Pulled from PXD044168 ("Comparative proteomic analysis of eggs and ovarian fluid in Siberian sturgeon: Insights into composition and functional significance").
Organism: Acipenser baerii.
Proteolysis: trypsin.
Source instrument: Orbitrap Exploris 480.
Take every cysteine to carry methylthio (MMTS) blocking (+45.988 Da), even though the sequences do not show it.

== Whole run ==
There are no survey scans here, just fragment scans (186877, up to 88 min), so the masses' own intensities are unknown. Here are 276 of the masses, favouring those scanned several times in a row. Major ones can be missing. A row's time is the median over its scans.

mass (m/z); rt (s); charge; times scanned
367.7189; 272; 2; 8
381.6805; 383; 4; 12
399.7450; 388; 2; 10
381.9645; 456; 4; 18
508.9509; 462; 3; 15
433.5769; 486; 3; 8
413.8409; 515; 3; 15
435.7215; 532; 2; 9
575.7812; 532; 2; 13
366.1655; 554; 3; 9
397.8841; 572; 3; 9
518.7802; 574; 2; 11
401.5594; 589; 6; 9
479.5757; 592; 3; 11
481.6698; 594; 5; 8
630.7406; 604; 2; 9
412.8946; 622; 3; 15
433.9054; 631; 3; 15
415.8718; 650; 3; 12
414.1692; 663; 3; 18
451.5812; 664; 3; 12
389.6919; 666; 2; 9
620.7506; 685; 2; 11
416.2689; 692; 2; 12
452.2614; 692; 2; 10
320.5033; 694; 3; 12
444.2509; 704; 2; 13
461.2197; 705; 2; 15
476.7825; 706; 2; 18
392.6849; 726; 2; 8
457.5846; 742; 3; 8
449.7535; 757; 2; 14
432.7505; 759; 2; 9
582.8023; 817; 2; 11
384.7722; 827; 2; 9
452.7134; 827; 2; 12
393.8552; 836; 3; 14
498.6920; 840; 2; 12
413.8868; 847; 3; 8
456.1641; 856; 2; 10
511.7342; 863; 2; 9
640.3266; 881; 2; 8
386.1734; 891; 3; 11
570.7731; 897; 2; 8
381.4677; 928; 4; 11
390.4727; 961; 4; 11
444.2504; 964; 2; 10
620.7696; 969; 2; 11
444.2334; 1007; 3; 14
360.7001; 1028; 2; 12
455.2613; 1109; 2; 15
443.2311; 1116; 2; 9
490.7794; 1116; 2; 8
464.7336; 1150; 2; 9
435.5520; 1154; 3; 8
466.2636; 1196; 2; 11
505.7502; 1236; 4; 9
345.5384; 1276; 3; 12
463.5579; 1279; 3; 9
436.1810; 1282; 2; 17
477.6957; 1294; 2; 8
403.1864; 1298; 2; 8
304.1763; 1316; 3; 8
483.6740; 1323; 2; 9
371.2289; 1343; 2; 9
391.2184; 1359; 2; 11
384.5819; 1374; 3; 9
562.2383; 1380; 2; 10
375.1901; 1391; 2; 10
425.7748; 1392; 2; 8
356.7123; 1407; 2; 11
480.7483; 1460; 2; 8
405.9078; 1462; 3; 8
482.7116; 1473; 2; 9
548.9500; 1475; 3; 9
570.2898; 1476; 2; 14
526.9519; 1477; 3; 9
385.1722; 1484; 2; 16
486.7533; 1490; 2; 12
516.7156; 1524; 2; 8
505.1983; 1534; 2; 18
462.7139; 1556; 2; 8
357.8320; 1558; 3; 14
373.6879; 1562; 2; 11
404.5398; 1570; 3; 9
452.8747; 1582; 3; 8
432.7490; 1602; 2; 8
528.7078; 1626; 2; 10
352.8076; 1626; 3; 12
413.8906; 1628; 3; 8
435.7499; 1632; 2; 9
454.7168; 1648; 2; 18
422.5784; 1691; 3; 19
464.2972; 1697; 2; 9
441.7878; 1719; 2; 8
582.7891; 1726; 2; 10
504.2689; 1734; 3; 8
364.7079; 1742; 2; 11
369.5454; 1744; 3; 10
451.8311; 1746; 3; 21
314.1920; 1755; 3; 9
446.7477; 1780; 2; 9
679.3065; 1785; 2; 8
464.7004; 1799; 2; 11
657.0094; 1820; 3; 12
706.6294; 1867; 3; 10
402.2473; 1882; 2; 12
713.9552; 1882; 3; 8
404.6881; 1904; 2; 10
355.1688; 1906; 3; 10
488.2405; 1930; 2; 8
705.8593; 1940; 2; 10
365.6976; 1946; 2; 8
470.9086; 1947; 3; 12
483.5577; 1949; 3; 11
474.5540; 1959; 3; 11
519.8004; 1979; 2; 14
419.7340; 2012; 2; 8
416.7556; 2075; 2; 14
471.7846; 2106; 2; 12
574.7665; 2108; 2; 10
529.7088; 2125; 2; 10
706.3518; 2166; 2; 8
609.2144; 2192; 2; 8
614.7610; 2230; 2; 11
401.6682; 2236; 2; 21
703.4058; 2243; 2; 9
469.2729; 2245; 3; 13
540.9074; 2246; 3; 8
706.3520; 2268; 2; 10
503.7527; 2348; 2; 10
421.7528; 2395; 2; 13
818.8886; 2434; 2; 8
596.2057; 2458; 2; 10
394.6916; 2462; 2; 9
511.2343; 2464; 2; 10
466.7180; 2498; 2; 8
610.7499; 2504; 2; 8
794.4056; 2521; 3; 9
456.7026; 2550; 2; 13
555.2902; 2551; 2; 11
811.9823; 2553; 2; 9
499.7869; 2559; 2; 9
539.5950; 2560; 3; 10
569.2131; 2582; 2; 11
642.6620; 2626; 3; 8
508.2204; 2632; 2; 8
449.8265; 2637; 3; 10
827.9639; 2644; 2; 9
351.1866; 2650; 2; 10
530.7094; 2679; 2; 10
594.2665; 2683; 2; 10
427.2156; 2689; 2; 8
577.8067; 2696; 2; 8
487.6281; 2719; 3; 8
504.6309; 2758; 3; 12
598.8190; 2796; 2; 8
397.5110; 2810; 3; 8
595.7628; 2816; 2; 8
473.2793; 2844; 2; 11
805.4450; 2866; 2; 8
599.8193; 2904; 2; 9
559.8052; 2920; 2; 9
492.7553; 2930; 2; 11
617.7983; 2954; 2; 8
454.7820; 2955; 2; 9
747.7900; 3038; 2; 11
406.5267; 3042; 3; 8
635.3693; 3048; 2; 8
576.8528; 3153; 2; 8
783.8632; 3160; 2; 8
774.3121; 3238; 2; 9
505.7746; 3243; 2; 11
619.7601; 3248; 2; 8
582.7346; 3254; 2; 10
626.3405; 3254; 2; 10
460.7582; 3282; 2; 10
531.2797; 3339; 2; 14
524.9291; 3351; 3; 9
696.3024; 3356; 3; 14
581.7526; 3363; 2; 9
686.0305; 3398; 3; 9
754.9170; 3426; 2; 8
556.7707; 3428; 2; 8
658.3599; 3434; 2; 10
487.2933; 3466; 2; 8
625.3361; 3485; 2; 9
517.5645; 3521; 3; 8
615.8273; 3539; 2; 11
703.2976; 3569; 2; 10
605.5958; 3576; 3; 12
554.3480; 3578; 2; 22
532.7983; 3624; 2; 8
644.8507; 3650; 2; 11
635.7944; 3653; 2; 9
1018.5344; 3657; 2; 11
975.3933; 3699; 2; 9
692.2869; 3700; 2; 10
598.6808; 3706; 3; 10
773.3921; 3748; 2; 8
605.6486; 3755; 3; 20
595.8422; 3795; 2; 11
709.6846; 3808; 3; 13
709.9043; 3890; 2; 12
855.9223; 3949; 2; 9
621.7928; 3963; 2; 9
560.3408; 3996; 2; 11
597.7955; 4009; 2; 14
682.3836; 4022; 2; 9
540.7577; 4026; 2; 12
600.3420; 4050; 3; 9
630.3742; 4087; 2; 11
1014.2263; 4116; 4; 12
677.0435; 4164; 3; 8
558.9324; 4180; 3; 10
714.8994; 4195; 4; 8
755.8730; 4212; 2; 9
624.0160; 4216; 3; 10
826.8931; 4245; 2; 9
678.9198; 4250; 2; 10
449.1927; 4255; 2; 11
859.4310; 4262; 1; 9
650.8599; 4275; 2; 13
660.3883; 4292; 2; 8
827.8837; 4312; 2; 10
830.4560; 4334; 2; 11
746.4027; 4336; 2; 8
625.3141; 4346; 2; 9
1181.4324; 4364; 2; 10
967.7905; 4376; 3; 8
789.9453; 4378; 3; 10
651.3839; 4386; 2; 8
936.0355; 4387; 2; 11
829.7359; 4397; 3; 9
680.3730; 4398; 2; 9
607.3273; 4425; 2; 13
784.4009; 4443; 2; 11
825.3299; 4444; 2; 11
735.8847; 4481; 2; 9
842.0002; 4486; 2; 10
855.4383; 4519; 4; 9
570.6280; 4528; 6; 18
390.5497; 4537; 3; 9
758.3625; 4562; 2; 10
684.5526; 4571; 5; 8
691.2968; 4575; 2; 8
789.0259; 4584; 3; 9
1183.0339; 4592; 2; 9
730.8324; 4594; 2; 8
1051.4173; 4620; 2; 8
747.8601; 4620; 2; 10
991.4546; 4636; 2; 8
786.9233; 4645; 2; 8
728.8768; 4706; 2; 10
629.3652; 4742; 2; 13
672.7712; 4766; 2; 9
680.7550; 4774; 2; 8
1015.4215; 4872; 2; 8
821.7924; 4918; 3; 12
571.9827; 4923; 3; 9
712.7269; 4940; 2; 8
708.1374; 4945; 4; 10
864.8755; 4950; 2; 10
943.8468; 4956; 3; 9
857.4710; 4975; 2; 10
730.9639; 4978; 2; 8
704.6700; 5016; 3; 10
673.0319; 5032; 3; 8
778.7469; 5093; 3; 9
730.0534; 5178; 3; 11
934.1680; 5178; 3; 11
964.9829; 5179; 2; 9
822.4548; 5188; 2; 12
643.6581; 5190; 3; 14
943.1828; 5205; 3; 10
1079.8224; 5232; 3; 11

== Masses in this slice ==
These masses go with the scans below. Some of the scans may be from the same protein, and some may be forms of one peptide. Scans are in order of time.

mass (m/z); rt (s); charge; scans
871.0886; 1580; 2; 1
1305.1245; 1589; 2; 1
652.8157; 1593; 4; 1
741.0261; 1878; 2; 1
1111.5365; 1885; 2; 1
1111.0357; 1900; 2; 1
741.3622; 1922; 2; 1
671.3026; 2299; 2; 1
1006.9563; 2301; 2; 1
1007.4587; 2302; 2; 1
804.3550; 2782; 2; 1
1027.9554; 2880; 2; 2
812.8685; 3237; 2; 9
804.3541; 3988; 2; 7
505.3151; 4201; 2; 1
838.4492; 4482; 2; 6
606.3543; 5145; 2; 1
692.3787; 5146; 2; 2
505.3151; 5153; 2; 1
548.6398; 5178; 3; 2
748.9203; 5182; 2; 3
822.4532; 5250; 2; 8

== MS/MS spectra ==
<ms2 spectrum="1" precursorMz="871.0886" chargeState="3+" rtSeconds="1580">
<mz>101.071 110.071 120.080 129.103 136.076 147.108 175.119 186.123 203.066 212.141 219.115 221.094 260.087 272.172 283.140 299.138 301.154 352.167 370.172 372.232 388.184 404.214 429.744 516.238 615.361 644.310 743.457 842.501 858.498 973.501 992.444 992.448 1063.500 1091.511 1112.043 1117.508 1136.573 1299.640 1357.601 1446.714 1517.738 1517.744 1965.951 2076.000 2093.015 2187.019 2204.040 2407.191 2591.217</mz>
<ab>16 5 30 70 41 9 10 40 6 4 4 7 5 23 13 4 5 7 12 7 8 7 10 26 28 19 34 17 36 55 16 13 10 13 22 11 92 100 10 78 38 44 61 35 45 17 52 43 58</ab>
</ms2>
Call: SDGKQQGYQVAFYYDDKTNKPR selected as M+3 (confidence 99%)
Source protein: Vitellogenin-like (AOXY_G13922, A0AAD8G1Q3, Acipenser oxyrinchus)
Fragment assignments: {"175.119": "y1", "272.172": "y2", "615.361": "y5", "743.457": "y6", "372.232": "y6 2+", "429.744": "y7 2+", "973.501": "y8", "1136.573": "y9", "1299.640": "y10", "1446.714": "y11", "1517.738": "y12", "2093.015": "y17", "203.066": "b2", "260.087": "b3", "388.184": "b4", "516.238": "b5", "644.310": "b6", "992.444": "b9", "1091.511": "b10", "2076.000": "y17-NH3", "2204.040": "y18-NH3", "370.172": "b4-H2O", "186.123": "internal-GK", "219.115": "internal-AF", "221.094": "internal-GY", "301.154": "internal-DGK", "101.071": "Imm-Q", "120.080": "Imm-F", "136.076": "Imm-Y"}

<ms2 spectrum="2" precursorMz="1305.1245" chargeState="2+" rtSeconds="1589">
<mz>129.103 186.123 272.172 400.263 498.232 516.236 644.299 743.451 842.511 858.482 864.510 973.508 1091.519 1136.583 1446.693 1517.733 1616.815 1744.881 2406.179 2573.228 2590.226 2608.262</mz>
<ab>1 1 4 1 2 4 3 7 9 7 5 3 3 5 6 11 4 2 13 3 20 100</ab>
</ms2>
Call: SDGKQQGYQVAFYYDDKTNKPR selected as M+1 (confidence 99%)
Source protein: Vitellogenin-like (AOXY_G13922, A0AAD8G1Q3, Acipenser oxyrinchus)
Fragment assignments: {"272.172": "y2", "400.263": "y3", "743.451": "y6", "858.482": "y7", "973.508": "y8", "1136.583": "y9", "1446.693": "y11", "1517.733": "y12", "1616.815": "y13", "1744.881": "y14", "2406.179": "y20", "516.236": "b5", "644.299": "b6", "1091.519": "b10", "498.232": "b5-H2O"}

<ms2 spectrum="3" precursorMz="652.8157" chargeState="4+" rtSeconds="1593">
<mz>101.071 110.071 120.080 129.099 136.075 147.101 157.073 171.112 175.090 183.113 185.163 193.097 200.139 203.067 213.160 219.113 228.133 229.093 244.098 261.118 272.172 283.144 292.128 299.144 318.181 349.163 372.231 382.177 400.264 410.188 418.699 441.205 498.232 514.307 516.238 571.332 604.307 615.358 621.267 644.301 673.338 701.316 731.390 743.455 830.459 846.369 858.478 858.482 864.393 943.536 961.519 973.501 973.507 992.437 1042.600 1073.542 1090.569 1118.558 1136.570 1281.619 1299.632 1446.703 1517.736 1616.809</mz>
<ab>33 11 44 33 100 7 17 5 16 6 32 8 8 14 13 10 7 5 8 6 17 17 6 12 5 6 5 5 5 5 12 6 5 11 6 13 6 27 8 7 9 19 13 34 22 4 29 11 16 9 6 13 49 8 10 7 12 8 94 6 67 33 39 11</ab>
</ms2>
Call: SDGKQQGYQVAFYYDDKTNKPR (confidence 99%)
Source protein: Vitellogenin-like (AOXY_G13922, A0AAD8G1Q3, Acipenser oxyrinchus)
Fragment assignments: {"272.172": "y2", "400.264": "y3", "514.307": "y4", "615.358": "y5", "743.455": "y6", "372.231": "y6 2+", "858.478": "y7", "973.507": "y8", "1136.570": "y9", "1299.632": "y10", "1446.703": "y11", "1517.736": "y12", "1616.809": "y13", "203.067": "b2", "516.238": "b5", "644.301": "b6", "701.316": "b7", "864.393": "b8", "992.437": "b9", "1118.558": "y9-H2O", "1281.619": "y10-H2O", "498.232": "b5-H2O", "846.369": "b8-H2O", "171.112": "internal-VA", "200.139": "internal-QV-CO", "219.113": "internal-AF", "228.133": "internal-QV", "292.128": "internal-YQ", "318.181": "internal-VAF", "382.177": "internal-AFY", "101.071": "Imm-Q", "120.080": "Imm-F", "136.075": "Imm-Y"}

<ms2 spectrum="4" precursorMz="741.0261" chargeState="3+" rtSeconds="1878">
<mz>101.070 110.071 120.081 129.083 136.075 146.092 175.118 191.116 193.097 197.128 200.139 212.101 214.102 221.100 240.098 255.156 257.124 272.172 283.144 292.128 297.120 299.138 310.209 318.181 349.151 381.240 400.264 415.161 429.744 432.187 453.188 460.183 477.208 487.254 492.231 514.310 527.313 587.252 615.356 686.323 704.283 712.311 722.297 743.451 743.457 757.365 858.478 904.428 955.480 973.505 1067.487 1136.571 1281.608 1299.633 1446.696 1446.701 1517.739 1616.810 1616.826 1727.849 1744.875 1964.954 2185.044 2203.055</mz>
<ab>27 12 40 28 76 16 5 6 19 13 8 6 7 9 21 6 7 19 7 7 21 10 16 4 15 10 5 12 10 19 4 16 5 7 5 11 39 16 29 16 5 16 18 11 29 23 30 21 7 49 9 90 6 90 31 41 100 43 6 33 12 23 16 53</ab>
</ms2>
Against scan 3, the neutral mass is about 387.18 Da lighter. Shared peaks include that scan's y6, y7, y8, y9, y10, y11, y12 and y13. Shifted by that mass: that scan's b6 to 257.124 (b2 here), b8 to 477.208 (b4 here).
Call: QQGYQVAFYYDDKTNKPR (confidence 99%)
Source protein: Vitellogenin-like (AOXY_G13922, A0AAD8G1Q3, Acipenser oxyrinchus)
Fragment assignments: {"175.118": "y1", "272.172": "y2", "400.264": "y3", "514.310": "y4", "615.356": "y5", "743.451": "y6", "858.478": "y7", "429.744": "y7 2+", "973.505": "y8", "487.254": "y8 2+", "1136.571": "y9", "1299.633": "y10", "1446.701": "y11", "1517.739": "y12", "1616.810": "y13", "1744.875": "y14", "1964.954": "y16", "257.124": "b2", "477.208": "b4", "1727.849": "y14-NH3", "240.098": "b2-NH3", "297.120": "b3-NH3", "460.183": "b4-NH3", "587.252": "b5-H2O", "686.323": "b6-H2O", "757.365": "b7-H2O", "904.428": "b8-H2O", "1067.487": "b9-H2O", "101.070": "a1", "292.128": "internal-YQ", "318.181": "internal-VAF", "349.151": "internal-QGY", "120.081": "Imm-F", "136.075": "Imm-Y"}

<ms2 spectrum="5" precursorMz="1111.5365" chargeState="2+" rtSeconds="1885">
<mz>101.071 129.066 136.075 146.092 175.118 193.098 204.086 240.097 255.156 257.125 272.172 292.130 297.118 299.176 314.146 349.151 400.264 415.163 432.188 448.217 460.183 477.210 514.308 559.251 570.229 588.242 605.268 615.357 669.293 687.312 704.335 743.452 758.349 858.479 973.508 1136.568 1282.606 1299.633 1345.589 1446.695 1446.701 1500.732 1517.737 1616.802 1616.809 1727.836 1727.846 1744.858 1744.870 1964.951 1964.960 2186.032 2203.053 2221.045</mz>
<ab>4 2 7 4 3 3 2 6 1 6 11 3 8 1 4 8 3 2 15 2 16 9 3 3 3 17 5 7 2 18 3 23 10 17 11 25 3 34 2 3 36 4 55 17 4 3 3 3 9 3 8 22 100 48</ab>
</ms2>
Call: QQGYQVAFYYDDKTNKPR selected as M+1 (confidence 99%)
Source protein: Vitellogenin-like (AOXY_G13922, A0AAD8G1Q3, Acipenser oxyrinchus)
Fragment assignments: {"175.118": "y1", "272.172": "y2", "400.264": "y3", "514.308": "y4", "615.357": "y5", "743.452": "y6", "858.479": "y7", "973.508": "y8", "1136.568": "y9", "1299.633": "y10", "1446.701": "y11", "1517.737": "y12", "1616.809": "y13", "1744.870": "y14", "1964.951": "y16", "257.125": "b2", "314.146": "b3", "477.210": "b4", "605.268": "b5", "704.335": "b6", "1282.606": "y10-NH3", "1727.836": "y14-NH3", "240.097": "b2-NH3", "297.118": "b3-NH3", "460.183": "b4-NH3", "588.242": "b5-NH3", "687.312": "b6-NH3", "758.349": "b7-NH3", "1345.589": "b11-H2O", "101.071": "a1", "292.130": "internal-YQ", "349.151": "internal-QGY", "448.217": "internal-GYQV", "136.075": "Imm-Y"}

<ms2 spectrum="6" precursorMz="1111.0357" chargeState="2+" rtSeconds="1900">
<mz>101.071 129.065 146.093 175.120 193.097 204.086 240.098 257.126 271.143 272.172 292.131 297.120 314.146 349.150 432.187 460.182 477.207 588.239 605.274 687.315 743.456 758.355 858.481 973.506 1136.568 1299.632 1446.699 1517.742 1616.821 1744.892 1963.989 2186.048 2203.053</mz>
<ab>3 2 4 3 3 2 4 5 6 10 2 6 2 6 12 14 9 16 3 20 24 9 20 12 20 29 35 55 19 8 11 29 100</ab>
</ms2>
Same neutral mass as scan 4, in a different charge state and at about the same time. Recurring here: scan 4's y7, y8, y9, y10, y11, y12, y13 and y14.
Call: QQGYQVAFYYDDKTNKPR (confidence 99%)
Source protein: Vitellogenin-like (AOXY_G13922, A0AAD8G1Q3, Acipenser oxyrinchus)
Fragment assignments: {"175.120": "y1", "272.172": "y2", "743.456": "y6", "858.481": "y7", "973.506": "y8", "1136.568": "y9", "1299.632": "y10", "1446.699": "y11", "1517.742": "y12", "1616.821": "y13", "1744.892": "y14", "257.126": "b2", "314.146": "b3", "477.207": "b4", "605.274": "b5", "240.098": "b2-NH3", "297.120": "b3-NH3", "460.182": "b4-NH3", "588.239": "b5-NH3", "687.315": "b6-NH3", "758.355": "b7-NH3", "101.071": "a1", "292.131": "internal-YQ", "349.150": "internal-QGY"}

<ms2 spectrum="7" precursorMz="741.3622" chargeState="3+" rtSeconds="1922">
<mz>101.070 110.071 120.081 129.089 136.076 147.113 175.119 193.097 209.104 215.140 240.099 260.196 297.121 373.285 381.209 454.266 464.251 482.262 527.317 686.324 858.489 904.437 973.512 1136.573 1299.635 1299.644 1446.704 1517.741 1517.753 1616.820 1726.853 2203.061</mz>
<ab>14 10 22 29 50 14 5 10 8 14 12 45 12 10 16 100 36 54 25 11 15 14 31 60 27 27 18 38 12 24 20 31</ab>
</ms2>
Call: QQGYQVAFYYDDKTNKPR selected as M+1 (confidence 90%)
Source protein: Vitellogenin-like (AOXY_G13922, A0AAD8G1Q3, Acipenser oxyrinchus)
Fragment assignments: {"175.119": "y1", "858.489": "y7", "973.512": "y8", "1136.573": "y9", "1299.635": "y10", "1446.704": "y11", "1517.741": "y12", "1616.820": "y13", "1726.853": "y14-H2O", "240.099": "b2-NH3", "297.121": "b3-NH3", "686.324": "b6-H2O", "904.437": "b8-H2O", "101.070": "a1", "120.081": "Imm-F", "136.076": "Imm-Y"}

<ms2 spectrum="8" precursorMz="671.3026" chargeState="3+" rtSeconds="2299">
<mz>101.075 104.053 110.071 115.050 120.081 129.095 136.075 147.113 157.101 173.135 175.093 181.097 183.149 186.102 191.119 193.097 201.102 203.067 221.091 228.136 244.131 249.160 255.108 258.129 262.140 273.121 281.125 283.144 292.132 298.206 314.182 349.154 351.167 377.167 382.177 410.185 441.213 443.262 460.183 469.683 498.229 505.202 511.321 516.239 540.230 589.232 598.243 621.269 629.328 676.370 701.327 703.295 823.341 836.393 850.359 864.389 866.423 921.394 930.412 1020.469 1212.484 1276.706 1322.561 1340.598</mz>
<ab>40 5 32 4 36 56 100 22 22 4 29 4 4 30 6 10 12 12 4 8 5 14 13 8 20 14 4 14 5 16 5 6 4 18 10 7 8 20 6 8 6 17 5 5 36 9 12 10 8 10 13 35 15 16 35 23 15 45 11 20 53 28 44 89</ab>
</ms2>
Compared with scan 3, the neutral mass is about 596.35 Da lighter. The peaks in common include scan 3's b2, b5, b7 and b8. Shifted by that mass: scan 3's y6 to 147.113 (y1 here), y8 to 377.167 (y3 here), y9 to 540.230 (y4 here), y10 to 703.295 (y5 here), y11 to 850.359 (y6 here).
Call: SDGKQQGYQVAFYYDDK (confidence 99%)
Source protein: Vitellogenin-like (AOXY_G13922, A0AAD8G1Q3, Acipenser oxyrinchus)
Fragment assignments: {"147.113": "y1", "262.140": "y2", "377.167": "y3", "540.230": "y4", "703.295": "y5", "850.359": "y6", "921.394": "y7", "1020.469": "y8", "203.067": "b2", "516.239": "b5", "701.327": "b7", "351.167": "b7 2+", "864.389": "b8", "244.131": "y2-H2O", "498.229": "b5-H2O", "836.393": "a8", "314.182": "internal-GKQ", "349.154": "internal-QGY", "382.177": "internal-AFY", "589.232": "internal-FYYD", "120.081": "Imm-F", "136.075": "Imm-Y"}

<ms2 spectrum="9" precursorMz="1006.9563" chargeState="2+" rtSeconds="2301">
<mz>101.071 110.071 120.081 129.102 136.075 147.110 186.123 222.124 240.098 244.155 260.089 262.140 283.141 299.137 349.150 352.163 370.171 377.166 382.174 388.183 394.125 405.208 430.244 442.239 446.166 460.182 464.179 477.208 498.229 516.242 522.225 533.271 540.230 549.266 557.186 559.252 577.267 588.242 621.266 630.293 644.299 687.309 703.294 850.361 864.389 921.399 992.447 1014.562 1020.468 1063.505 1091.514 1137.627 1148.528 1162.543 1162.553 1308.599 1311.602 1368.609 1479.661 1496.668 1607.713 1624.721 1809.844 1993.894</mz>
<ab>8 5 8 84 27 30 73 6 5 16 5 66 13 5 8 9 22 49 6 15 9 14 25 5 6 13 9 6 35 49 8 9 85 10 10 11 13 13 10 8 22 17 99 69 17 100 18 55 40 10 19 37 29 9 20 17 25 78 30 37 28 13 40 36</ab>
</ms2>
Call: SDGKQQGYQVAFYYDDK selected as M+1 (confidence 99%)
Source protein: Vitellogenin-like (AOXY_G13922, A0AAD8G1Q3, Acipenser oxyrinchus)
Fragment assignments: {"262.140": "y2", "377.166": "y3", "540.230": "y4", "703.294": "y5", "850.361": "y6", "921.399": "y7", "1020.468": "y8", "1148.528": "y9", "1311.602": "y10", "1368.609": "y11", "1496.668": "y12", "1624.721": "y13", "1809.844": "y15", "260.089": "b3", "388.183": "b4", "516.242": "b5", "644.299": "b6", "864.389": "b8", "992.447": "b9", "1091.514": "b10", "1162.553": "b11", "129.102": "y1-H2O", "522.225": "y4-H2O", "1607.713": "y13-NH3", "370.171": "b4-H2O", "498.229": "b5-H2O", "186.123": "internal-GK", "349.150": "internal-QGY", "382.174": "internal-AFY", "394.125": "internal-YDD", "442.239": "internal-GKQQ", "477.208": "internal-QQGY", "557.186": "internal-YYDD", "101.071": "Imm-Q", "120.081": "Imm-F", "136.075": "Imm-Y"}

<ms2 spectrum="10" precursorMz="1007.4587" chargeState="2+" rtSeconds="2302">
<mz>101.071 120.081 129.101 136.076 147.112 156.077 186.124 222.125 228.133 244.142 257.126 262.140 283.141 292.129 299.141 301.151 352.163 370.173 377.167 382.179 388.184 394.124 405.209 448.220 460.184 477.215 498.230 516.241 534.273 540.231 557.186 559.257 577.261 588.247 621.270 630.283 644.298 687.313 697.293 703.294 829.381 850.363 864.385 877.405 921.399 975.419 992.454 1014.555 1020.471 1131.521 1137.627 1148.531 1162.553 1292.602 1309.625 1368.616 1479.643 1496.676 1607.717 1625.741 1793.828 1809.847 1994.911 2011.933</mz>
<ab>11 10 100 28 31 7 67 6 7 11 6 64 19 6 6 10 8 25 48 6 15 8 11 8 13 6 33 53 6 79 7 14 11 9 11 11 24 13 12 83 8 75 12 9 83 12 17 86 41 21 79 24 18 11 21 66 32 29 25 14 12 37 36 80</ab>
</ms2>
Call: SDGKQQGYQVAFYYDDK selected as M+2 (confidence 99%)
Source protein: Vitellogenin-like (AOXY_G13922, A0AAD8G1Q3, Acipenser oxyrinchus)
Fragment assignments: {"147.112": "y1", "262.140": "y2", "377.167": "y3", "540.231": "y4", "703.294": "y5", "850.363": "y6", "921.399": "y7", "1020.471": "y8", "1148.531": "y9", "1368.616": "y11", "1496.676": "y12", "1809.847": "y15", "388.184": "b4", "516.241": "b5", "644.298": "b6", "864.385": "b8", "992.454": "b9", "1162.553": "b11", "1309.625": "b12", "1479.643": "y12-NH3", "1607.717": "y13-NH3", "370.173": "b4-H2O", "498.230": "b5-H2O", "975.419": "b9-NH3", "1292.602": "b12-NH3", "186.124": "internal-GK", "228.133": "internal-QV", "257.126": "internal-QQ", "292.129": "internal-YQ", "301.151": "internal-DGK", "382.179": "internal-AFY", "394.124": "internal-YDD", "448.220": "internal-GYQV", "557.186": "internal-YYDD", "101.071": "Imm-Q", "120.081": "Imm-F", "136.076": "Imm-Y"}

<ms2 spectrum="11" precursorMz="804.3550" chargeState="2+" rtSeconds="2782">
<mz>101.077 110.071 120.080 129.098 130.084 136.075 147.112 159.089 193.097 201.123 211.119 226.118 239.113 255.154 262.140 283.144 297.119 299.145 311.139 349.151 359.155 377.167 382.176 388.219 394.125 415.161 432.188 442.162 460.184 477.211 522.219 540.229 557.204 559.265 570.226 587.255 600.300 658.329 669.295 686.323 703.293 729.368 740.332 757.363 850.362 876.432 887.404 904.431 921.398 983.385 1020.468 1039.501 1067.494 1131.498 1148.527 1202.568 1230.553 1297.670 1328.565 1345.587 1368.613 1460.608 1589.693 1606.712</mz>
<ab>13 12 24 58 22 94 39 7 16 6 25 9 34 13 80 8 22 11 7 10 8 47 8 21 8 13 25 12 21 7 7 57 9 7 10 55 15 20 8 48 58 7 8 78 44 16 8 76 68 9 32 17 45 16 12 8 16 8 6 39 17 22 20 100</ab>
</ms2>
Relative to scan 8, this peptide measures about 404.19 Da lighter. Shared peaks include scan 8's y1, y2, y3, y4, y5, y6, y7 and y8.
Call: (pyro)-QQGYQVAFYYDDK (confidence 99%)
Source protein: Vitellogenin-like (AOXY_G13922, A0AAD8G1Q3, Acipenser oxyrinchus)
Fragment assignments: {"147.112": "y1", "262.140": "y2", "377.167": "y3", "540.229": "y4", "703.293": "y5", "850.362": "y6", "921.398": "y7", "1020.468": "y8", "1148.527": "y9", "1368.613": "y11", "297.119": "b3", "460.184": "b4", "359.155": "y3-H2O", "522.219": "y4-H2O", "1131.498": "y9-NH3", "570.226": "b5-H2O", "669.295": "b6-H2O", "740.332": "b7-H2O", "887.404": "b8-H2O", "1328.565": "b11-H2O", "432.188": "a4", "283.144": "internal-FY-CO", "311.139": "internal-FY", "349.151": "internal-QGY", "382.176": "internal-AFY", "394.125": "internal-YDD", "442.162": "internal-YYD", "477.211": "internal-QGYQ", "120.080": "Imm-F", "136.075": "Imm-Y"}

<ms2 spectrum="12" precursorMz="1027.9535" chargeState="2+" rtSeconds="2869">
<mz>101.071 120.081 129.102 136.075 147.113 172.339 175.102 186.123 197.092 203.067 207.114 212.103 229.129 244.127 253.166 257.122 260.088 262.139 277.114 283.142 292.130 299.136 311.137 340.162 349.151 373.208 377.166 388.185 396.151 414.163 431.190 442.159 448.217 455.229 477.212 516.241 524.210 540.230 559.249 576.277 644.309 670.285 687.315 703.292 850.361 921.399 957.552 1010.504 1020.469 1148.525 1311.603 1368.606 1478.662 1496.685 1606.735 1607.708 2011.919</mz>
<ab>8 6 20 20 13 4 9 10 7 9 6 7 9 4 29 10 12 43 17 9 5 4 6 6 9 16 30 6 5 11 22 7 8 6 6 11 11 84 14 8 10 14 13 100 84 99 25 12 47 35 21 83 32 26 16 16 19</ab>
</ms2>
Relative to scan 8, this peptide measures about 43.01 Da heavier. Shared peaks include that scan's y1, y2, y3, y4, y5, y6, y7 and y8. Shifted by that mass: that scan's b5 to 559.249.
Call: SDGK(carb)QQGYQVAFYYDDK (confidence 90%)
Source protein: Vitellogenin-like (AOXY_G13922, A0AAD8G1Q3, Acipenser oxyrinchus)
Fragment assignments: {"147.113": "y1", "262.139": "y2", "377.166": "y3", "540.230": "y4", "703.292": "y5", "850.361": "y6", "921.399": "y7", "1020.469": "y8", "1148.525": "y9", "1311.603": "y10", "1368.606": "y11", "1496.685": "y12", "203.067": "b2", "260.088": "b3", "431.190": "b4", "559.249": "b5", "129.102": "y1-H2O", "244.127": "y2-H2O", "1478.662": "y12-H2O", "1606.735": "y13-H2O", "1607.708": "y13-NH3", "414.163": "b4-NH3", "670.285": "b6-NH3", "229.129": "internal-GK(carb)", "257.122": "internal-QQ", "283.142": "internal-FY-CO", "292.130": "internal-YQ", "311.137": "internal-FY", "349.151": "internal-QGY", "442.159": "internal-YYD", "448.217": "internal-GYQV", "477.212": "internal-QQGY", "101.071": "Imm-Q", "120.081": "Imm-F", "136.075": "Imm-Y"}

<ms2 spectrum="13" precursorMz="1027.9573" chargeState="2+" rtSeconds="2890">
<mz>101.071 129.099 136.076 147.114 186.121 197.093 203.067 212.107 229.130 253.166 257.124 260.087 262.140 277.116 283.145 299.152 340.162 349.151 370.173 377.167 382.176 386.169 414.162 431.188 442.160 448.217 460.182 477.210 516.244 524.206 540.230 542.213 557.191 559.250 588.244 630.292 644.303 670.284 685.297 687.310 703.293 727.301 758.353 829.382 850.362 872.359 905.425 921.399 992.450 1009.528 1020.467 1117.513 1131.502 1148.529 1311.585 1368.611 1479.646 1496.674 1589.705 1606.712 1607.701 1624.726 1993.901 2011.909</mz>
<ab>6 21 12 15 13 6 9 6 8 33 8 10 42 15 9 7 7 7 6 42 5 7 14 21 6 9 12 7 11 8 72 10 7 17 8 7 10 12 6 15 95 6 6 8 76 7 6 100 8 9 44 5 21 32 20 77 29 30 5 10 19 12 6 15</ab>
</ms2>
Same precursor as scan 12 and at about the same time. The peaks in common include scan 12's y5, y6, y7, y8, y9, y10, y11 and y12.
Call: SDGK(carb)QQGYQVAFYYDDK (confidence 90%)
Source protein: Vitellogenin-like (AOXY_G13922, A0AAD8G1Q3, Acipenser oxyrinchus)
Fragment assignments: {"147.114": "y1", "262.140": "y2", "377.167": "y3", "540.230": "y4", "703.293": "y5", "850.362": "y6", "921.399": "y7", "1020.467": "y8", "1148.529": "y9", "1311.585": "y10", "1368.611": "y11", "1496.674": "y12", "1624.726": "y13", "203.067": "b2", "260.087": "b3", "431.188": "b4", "559.250": "b5", "687.310": "b6", "758.353": "b13 2+", "1131.502": "y9-NH3", "1479.646": "y12-NH3", "1606.712": "y13-H2O", "1607.701": "y13-NH3", "414.162": "b4-NH3", "670.284": "b6-NH3", "727.301": "b7-NH3", "229.130": "internal-GK(carb)", "257.124": "internal-QQ", "349.151": "internal-QGY", "382.176": "internal-AFY", "442.160": "internal-YYD", "448.217": "internal-GYQV", "477.210": "internal-QQGY", "557.191": "internal-YYDD", "101.071": "Imm-Q", "136.076": "Imm-Y"}

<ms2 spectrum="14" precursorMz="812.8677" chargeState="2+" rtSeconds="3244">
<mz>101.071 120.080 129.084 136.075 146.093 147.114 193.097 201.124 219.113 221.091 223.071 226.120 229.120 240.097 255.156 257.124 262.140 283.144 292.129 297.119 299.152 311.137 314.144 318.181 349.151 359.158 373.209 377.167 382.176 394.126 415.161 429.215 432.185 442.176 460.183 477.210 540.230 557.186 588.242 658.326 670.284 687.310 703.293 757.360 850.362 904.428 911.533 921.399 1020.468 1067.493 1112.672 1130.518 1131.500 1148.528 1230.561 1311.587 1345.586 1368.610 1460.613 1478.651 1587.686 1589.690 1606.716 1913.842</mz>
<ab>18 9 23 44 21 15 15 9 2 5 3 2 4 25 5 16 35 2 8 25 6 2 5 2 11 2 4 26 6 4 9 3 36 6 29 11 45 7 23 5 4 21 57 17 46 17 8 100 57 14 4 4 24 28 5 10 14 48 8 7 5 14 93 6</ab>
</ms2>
Against scan 11, this peptide measures about 17.03 Da heavier. The peaks in common include that scan's y3, y4, y5, y6, y7, y8, y9 and y11. Moved by the same mass: that scan's b3 to 314.144, b4 to 477.210.
Call: QQGYQVAFYYDDK (confidence 99%)
Source protein: Vitellogenin-like (AOXY_G13922, A0AAD8G1Q3, Acipenser oxyrinchus)
Fragment assignments: {"147.114": "y1", "262.140": "y2", "377.167": "y3", "540.230": "y4", "703.293": "y5", "850.362": "y6", "921.399": "y7", "1020.468": "y8", "1148.528": "y9", "1311.587": "y10", "1368.610": "y11", "257.124": "b2", "314.144": "b3", "477.210": "b4", "359.158": "y3-H2O", "1130.518": "y9-H2O", "1131.500": "y9-NH3", "240.097": "b2-NH3", "297.119": "b3-NH3", "460.183": "b4-NH3", "588.242": "b5-NH3", "687.310": "b6-NH3", "757.360": "b7-H2O", "904.428": "b8-H2O", "1067.493": "b9-H2O", "1230.561": "b10-H2O", "1345.586": "b11-H2O", "1460.613": "b12-H2O", "101.071": "a1", "193.097": "internal-GY-CO", "219.113": "internal-AF", "221.091": "internal-GY", "283.144": "internal-FY-CO", "292.129": "internal-YQ", "311.137": "internal-FY", "318.181": "internal-VAF", "349.151": "internal-QGY", "382.176": "internal-AFY", "394.126": "internal-YDD", "557.186": "internal-YYDD", "120.080": "Imm-F", "136.075": "Imm-Y"}

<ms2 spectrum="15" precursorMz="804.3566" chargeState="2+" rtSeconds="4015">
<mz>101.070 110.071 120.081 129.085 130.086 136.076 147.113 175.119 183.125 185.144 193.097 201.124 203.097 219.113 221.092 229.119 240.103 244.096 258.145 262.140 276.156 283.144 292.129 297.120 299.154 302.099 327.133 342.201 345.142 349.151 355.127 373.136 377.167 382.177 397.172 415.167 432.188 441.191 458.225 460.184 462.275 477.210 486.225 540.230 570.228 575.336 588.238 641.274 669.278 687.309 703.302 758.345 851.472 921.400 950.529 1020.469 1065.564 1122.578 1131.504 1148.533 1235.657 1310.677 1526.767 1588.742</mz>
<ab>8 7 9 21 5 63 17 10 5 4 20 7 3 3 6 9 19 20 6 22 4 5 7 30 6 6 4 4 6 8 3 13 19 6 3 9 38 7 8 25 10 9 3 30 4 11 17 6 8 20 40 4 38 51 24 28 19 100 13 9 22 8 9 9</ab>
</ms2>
Same precursor as scan 11, but 21 min later. Recurring here: that scan's y1, y2, y3, y4, y5, y7, y8 and y9.
Call: (pyro)-QQGYQVAFYYDDK (confidence 99%)
Source protein: Vitellogenin-like (AOXY_G13922, A0AAD8G1Q3, Acipenser oxyrinchus)
Fragment assignments: {"147.113": "y1", "262.140": "y2", "377.167": "y3", "540.230": "y4", "703.302": "y5", "921.400": "y7", "1020.469": "y8", "1148.533": "y9", "297.120": "b3", "460.184": "b4", "588.238": "b5", "687.309": "b6", "758.345": "b7", "130.086": "y1-NH3", "1131.504": "y9-NH3", "570.228": "b5-H2O", "432.188": "a4", "193.097": "internal-GY-CO", "219.113": "internal-AF", "221.092": "internal-GY", "292.129": "internal-YQ", "327.133": "internal-YY", "349.151": "internal-QGY", "382.177": "internal-AFY", "477.210": "internal-QGYQ", "101.070": "Imm-Q", "120.081": "Imm-F", "136.076": "Imm-Y"}
Probably mixed in: AGDELGDVFEISTVR/2 at m/z 804.40, with y1 175.119, b4 373.136, y8 950.529, y9 1065.564, y10 1122.578, y11 1235.657

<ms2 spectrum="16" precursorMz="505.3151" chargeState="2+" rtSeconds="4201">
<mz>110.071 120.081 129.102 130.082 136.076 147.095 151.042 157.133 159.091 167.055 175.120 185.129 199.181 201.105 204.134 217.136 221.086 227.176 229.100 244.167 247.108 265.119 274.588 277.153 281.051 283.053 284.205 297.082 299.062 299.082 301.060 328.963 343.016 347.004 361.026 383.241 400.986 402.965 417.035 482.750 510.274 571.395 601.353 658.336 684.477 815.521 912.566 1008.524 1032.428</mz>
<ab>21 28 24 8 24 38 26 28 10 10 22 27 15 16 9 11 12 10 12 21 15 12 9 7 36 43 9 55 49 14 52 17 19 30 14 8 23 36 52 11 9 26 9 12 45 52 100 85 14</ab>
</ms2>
Call: PPMLALVLR (confidence 99%)
Source protein: Vitellogenin-like (AOXY_G13922, A0AAD8G1Q3, Acipenser oxyrinchus)
Fragment assignments: {"175.120": "y1", "571.395": "y5", "684.477": "y6", "815.521": "y7", "912.566": "y8", "510.274": "b5"}

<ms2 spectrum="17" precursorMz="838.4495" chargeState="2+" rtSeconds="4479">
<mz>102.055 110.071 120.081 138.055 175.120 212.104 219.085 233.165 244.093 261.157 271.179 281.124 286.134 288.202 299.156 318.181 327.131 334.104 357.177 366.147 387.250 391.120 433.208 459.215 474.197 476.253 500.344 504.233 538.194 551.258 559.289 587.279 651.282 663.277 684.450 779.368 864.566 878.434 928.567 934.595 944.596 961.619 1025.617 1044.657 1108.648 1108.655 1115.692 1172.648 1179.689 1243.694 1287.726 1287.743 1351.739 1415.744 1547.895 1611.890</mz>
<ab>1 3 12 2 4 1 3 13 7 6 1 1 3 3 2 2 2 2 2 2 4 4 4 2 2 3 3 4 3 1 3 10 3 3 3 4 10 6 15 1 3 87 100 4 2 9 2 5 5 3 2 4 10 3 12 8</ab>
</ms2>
Call: FLGDAM(ox)PPM(ox)LALVLR (confidence 99%)
Source protein: Vitellogenin-like (AOXY_G13922, A0AAD8G1Q3, Acipenser oxyrinchus)
Fragment assignments: {"175.120": "y1", "288.202": "y2", "928.567": "y8", "1025.617": "y9", "1172.648": "y10", "1243.694": "y11", "1415.744": "y13", "261.157": "b2", "318.181": "b3", "433.208": "b4", "651.282": "b6", "271.179": "y2-NH3", "864.566": "y8-CH4SO", "961.619": "y9-CH4SO", "1108.655": "y10-CH4SO", "1179.689": "y11-CH4SO", "1351.739": "y13-CH4SO", "587.279": "b6-CH4SO", "233.165": "a2", "244.093": "internal-GDA", "357.177": "internal-LGDA", "120.081": "Imm-F"}

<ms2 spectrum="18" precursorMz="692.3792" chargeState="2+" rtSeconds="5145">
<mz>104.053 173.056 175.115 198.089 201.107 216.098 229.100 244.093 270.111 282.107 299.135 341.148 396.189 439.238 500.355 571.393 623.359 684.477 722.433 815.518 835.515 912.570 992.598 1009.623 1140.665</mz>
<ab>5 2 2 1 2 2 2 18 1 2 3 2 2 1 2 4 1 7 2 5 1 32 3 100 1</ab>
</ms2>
Against scan 16, this peptide measures about 374.13 Da heavier. The peaks in common include that scan's y5, y6, y7 and y8.
Call: GDAMPPMLALVLR (confidence 99%)
Source protein: Vitellogenin-like (AOXY_G13922, A0AAD8G1Q3, Acipenser oxyrinchus)
Fragment assignments: {"500.355": "y4", "571.393": "y5", "684.477": "y6", "815.518": "y7", "912.570": "y8", "1009.623": "y9", "1140.665": "y10", "173.056": "b2", "244.093": "b3", "992.598": "y9-NH3", "216.098": "a3", "201.107": "internal-MP-CO", "229.100": "internal-MP", "439.238": "internal-PPML", "623.359": "internal-PPMLAL", "104.053": "Imm-M"}

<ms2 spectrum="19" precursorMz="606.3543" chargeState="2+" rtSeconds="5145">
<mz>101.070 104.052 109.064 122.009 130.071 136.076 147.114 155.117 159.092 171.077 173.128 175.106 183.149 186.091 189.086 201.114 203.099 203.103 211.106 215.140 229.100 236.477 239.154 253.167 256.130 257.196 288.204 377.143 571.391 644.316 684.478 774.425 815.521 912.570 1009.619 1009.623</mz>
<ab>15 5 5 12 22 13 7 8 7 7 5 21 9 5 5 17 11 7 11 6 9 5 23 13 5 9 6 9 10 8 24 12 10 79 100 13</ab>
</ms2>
Against scan 18, the neutral mass is about 172.05 Da lighter. Recurring here: that scan's y5, y6, y7, y8 and y9.
Call: AMPPMLALVLR (confidence 99%)
Source protein: Vitellogenin-like (AOXY_G13922, A0AAD8G1Q3, Acipenser oxyrinchus)
Fragment assignments: {"288.204": "y2", "571.391": "y5", "684.478": "y6", "815.521": "y7", "912.570": "y8", "1009.623": "y9", "104.052": "Imm-M"}

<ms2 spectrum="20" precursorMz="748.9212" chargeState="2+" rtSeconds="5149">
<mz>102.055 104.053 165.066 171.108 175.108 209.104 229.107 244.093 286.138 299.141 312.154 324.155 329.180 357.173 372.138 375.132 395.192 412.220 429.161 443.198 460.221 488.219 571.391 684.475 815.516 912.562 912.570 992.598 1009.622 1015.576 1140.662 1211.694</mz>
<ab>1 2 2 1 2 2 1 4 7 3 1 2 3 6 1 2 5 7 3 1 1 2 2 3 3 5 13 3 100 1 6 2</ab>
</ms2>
Relative to scan 18, this peptide measures about 113.08 Da heavier. The peaks in common include scan 18's y5, y6, y7, y8, y9 and y10. Shifted by that mass: that scan's b2 to 286.138 (b3 here), b3 to 357.173 (b4 here).
Call: LGDAMPPMLALVLR (confidence 99%)
Source protein: Vitellogenin-like (AOXY_G13922, A0AAD8G1Q3, Acipenser oxyrinchus)
Fragment assignments: {"571.391": "y5", "684.475": "y6", "815.516": "y7", "912.570": "y8", "1009.622": "y9", "1140.662": "y10", "1211.694": "y11", "286.138": "b3", "357.173": "b4", "488.219": "b5", "992.598": "y9-NH3", "329.180": "a4", "460.221": "a5", "244.093": "internal-GDA", "375.132": "internal-GDAM", "104.053": "Imm-M"}

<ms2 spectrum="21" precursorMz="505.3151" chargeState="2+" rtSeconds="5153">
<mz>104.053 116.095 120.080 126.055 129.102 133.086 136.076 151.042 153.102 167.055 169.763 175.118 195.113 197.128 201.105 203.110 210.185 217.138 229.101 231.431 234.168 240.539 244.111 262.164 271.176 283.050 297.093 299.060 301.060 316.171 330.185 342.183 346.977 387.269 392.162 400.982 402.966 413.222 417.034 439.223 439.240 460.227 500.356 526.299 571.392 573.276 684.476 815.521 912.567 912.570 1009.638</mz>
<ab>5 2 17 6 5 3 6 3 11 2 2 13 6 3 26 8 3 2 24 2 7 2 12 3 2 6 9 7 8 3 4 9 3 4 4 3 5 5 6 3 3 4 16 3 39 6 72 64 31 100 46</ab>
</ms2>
The same precursor as scan 16, but 16 min later. Shared peaks include that scan's y1, y5, y6, y7 and y8.
Call: PPMLALVLR (confidence 99%)
Source protein: Vitellogenin-like (AOXY_G13922, A0AAD8G1Q3, Acipenser oxyrinchus)
Fragment assignments: {"175.118": "y1", "387.269": "y3", "500.356": "y4", "571.392": "y5", "684.476": "y6", "815.521": "y7", "912.570": "y8", "195.113": "b2", "439.240": "b4", "271.176": "y2-NH3", "201.105": "internal-PM-CO", "229.101": "internal-PM", "316.171": "internal-MLA", "342.183": "internal-PML", "413.222": "internal-PMLA", "104.053": "Imm-M"}

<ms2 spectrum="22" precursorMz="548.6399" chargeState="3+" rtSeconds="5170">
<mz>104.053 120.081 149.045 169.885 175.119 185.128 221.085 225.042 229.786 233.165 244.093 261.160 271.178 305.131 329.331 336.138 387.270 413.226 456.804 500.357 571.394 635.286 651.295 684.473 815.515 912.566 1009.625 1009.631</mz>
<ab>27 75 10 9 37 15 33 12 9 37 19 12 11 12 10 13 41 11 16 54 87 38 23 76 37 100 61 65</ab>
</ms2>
Compared with scan 20, this peptide measures about 147.07 Da heavier. Shared peaks include scan 20's y5, y6, y7, y8 and y9. Shifted by that mass: scan 20's b5 to 635.286 (b6 here).
Call: FLGDAMPPMLALVLR (confidence 99%)
Source protein: Vitellogenin-like (AOXY_G13922, A0AAD8G1Q3, Acipenser oxyrinchus)
Fragment assignments: {"175.119": "y1", "387.270": "y3", "500.357": "y4", "571.394": "y5", "684.473": "y6", "815.515": "y7", "912.566": "y8", "1009.625": "y9", "261.160": "b2", "635.286": "b6", "271.178": "y2-NH3", "233.165": "a2", "185.128": "internal-LA", "244.093": "internal-GDA", "104.053": "Imm-M", "120.081": "Imm-F"}

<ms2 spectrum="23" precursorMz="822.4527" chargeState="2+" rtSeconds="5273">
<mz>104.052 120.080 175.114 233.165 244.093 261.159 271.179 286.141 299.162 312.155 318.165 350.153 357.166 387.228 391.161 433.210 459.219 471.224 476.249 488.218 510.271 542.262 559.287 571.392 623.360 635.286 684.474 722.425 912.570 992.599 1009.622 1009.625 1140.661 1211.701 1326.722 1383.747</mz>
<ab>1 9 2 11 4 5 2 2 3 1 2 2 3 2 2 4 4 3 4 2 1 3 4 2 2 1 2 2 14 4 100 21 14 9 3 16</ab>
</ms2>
Same neutral mass as scan 22, at another charge, but 2 min later. The peaks in common include that scan's b2, b6, y5, y6, y8 and y9.
Call: FLGDAMPPMLALVLR (confidence 99%)
Source protein: Vitellogenin-like (AOXY_G13922, A0AAD8G1Q3, Acipenser oxyrinchus)
Fragment assignments: {"571.392": "y5", "684.474": "y6", "912.570": "y8", "1009.622": "y9", "1140.661": "y10", "1211.701": "y11", "1326.722": "y12", "1383.747": "y13", "261.159": "b2", "433.210": "b4", "635.286": "b6", "271.179": "y2-NH3", "992.599": "y9-NH3", "233.165": "a2", "244.093": "internal-GDA", "286.141": "internal-LGD", "510.271": "internal-PPMLA", "623.360": "internal-PPMLAL", "104.052": "Imm-M", "120.080": "Imm-F"}

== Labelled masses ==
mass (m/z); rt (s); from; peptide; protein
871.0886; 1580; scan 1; SDGKQQGYQVAFYYDDKTNKPR selected as M+3; Vitellogenin-like (A0AAD8G1Q3)
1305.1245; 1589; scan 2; SDGKQQGYQVAFYYDDKTNKPR selected as M+1; Vitellogenin-like (A0AAD8G1Q3)
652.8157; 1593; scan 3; SDGKQQGYQVAFYYDDKTNKPR; Vitellogenin-like (A0AAD8G1Q3)
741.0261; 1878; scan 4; QQGYQVAFYYDDKTNKPR; Vitellogenin-like (A0AAD8G1Q3)
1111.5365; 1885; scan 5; QQGYQVAFYYDDKTNKPR selected as M+1; Vitellogenin-like (A0AAD8G1Q3)
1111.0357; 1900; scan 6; QQGYQVAFYYDDKTNKPR; Vitellogenin-like (A0AAD8G1Q3)
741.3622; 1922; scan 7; QQGYQVAFYYDDKTNKPR selected as M+1; Vitellogenin-like (A0AAD8G1Q3)
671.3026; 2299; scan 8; SDGKQQGYQVAFYYDDK; Vitellogenin-like (A0AAD8G1Q3)
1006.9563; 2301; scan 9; SDGKQQGYQVAFYYDDK selected as M+1; Vitellogenin-like (A0AAD8G1Q3)
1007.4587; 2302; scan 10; SDGKQQGYQVAFYYDDK selected as M+2; Vitellogenin-like (A0AAD8G1Q3)
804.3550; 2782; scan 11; (pyro)-QQGYQVAFYYDDK; Vitellogenin-like (A0AAD8G1Q3)
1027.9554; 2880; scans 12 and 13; SDGK(carb)QQGYQVAFYYDDK; Vitellogenin-like (A0AAD8G1Q3)
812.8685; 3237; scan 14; QQGYQVAFYYDDK; Vitellogenin-like (A0AAD8G1Q3)
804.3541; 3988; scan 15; (pyro)-QQGYQVAFYYDDK; Vitellogenin-like (A0AAD8G1Q3)
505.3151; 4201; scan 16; PPMLALVLR; Vitellogenin-like (A0AAD8G1Q3)
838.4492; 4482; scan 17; FLGDAM(ox)PPM(ox)LALVLR; Vitellogenin-like (A0AAD8G1Q3)
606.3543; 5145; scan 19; AMPPMLALVLR; Vitellogenin-like (A0AAD8G1Q3)
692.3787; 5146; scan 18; GDAMPPMLALVLR; Vitellogenin-like (A0AAD8G1Q3)
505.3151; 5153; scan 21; PPMLALVLR; Vitellogenin-like (A0AAD8G1Q3)
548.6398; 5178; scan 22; FLGDAMPPMLALVLR; Vitellogenin-like (A0AAD8G1Q3)
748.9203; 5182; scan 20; LGDAMPPMLALVLR; Vitellogenin-like (A0AAD8G1Q3)
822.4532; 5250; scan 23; FLGDAMPPMLALVLR; Vitellogenin-like (A0AAD8G1Q3)

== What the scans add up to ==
- Scans 1, 2, 3, 4, 5, 6, 7, 8, 9, 10, 11, 12, 13, 14, 15, 16, 17, 18, 19, 20, 21, 22 and 23: 9 peptides of Vitellogenin-like (AOXY_G13922, A0AAD8G1Q3, Acipenser oxyrinchus). These scans cover residues 1281-1295 and 1299-1320 of its 1749 residues.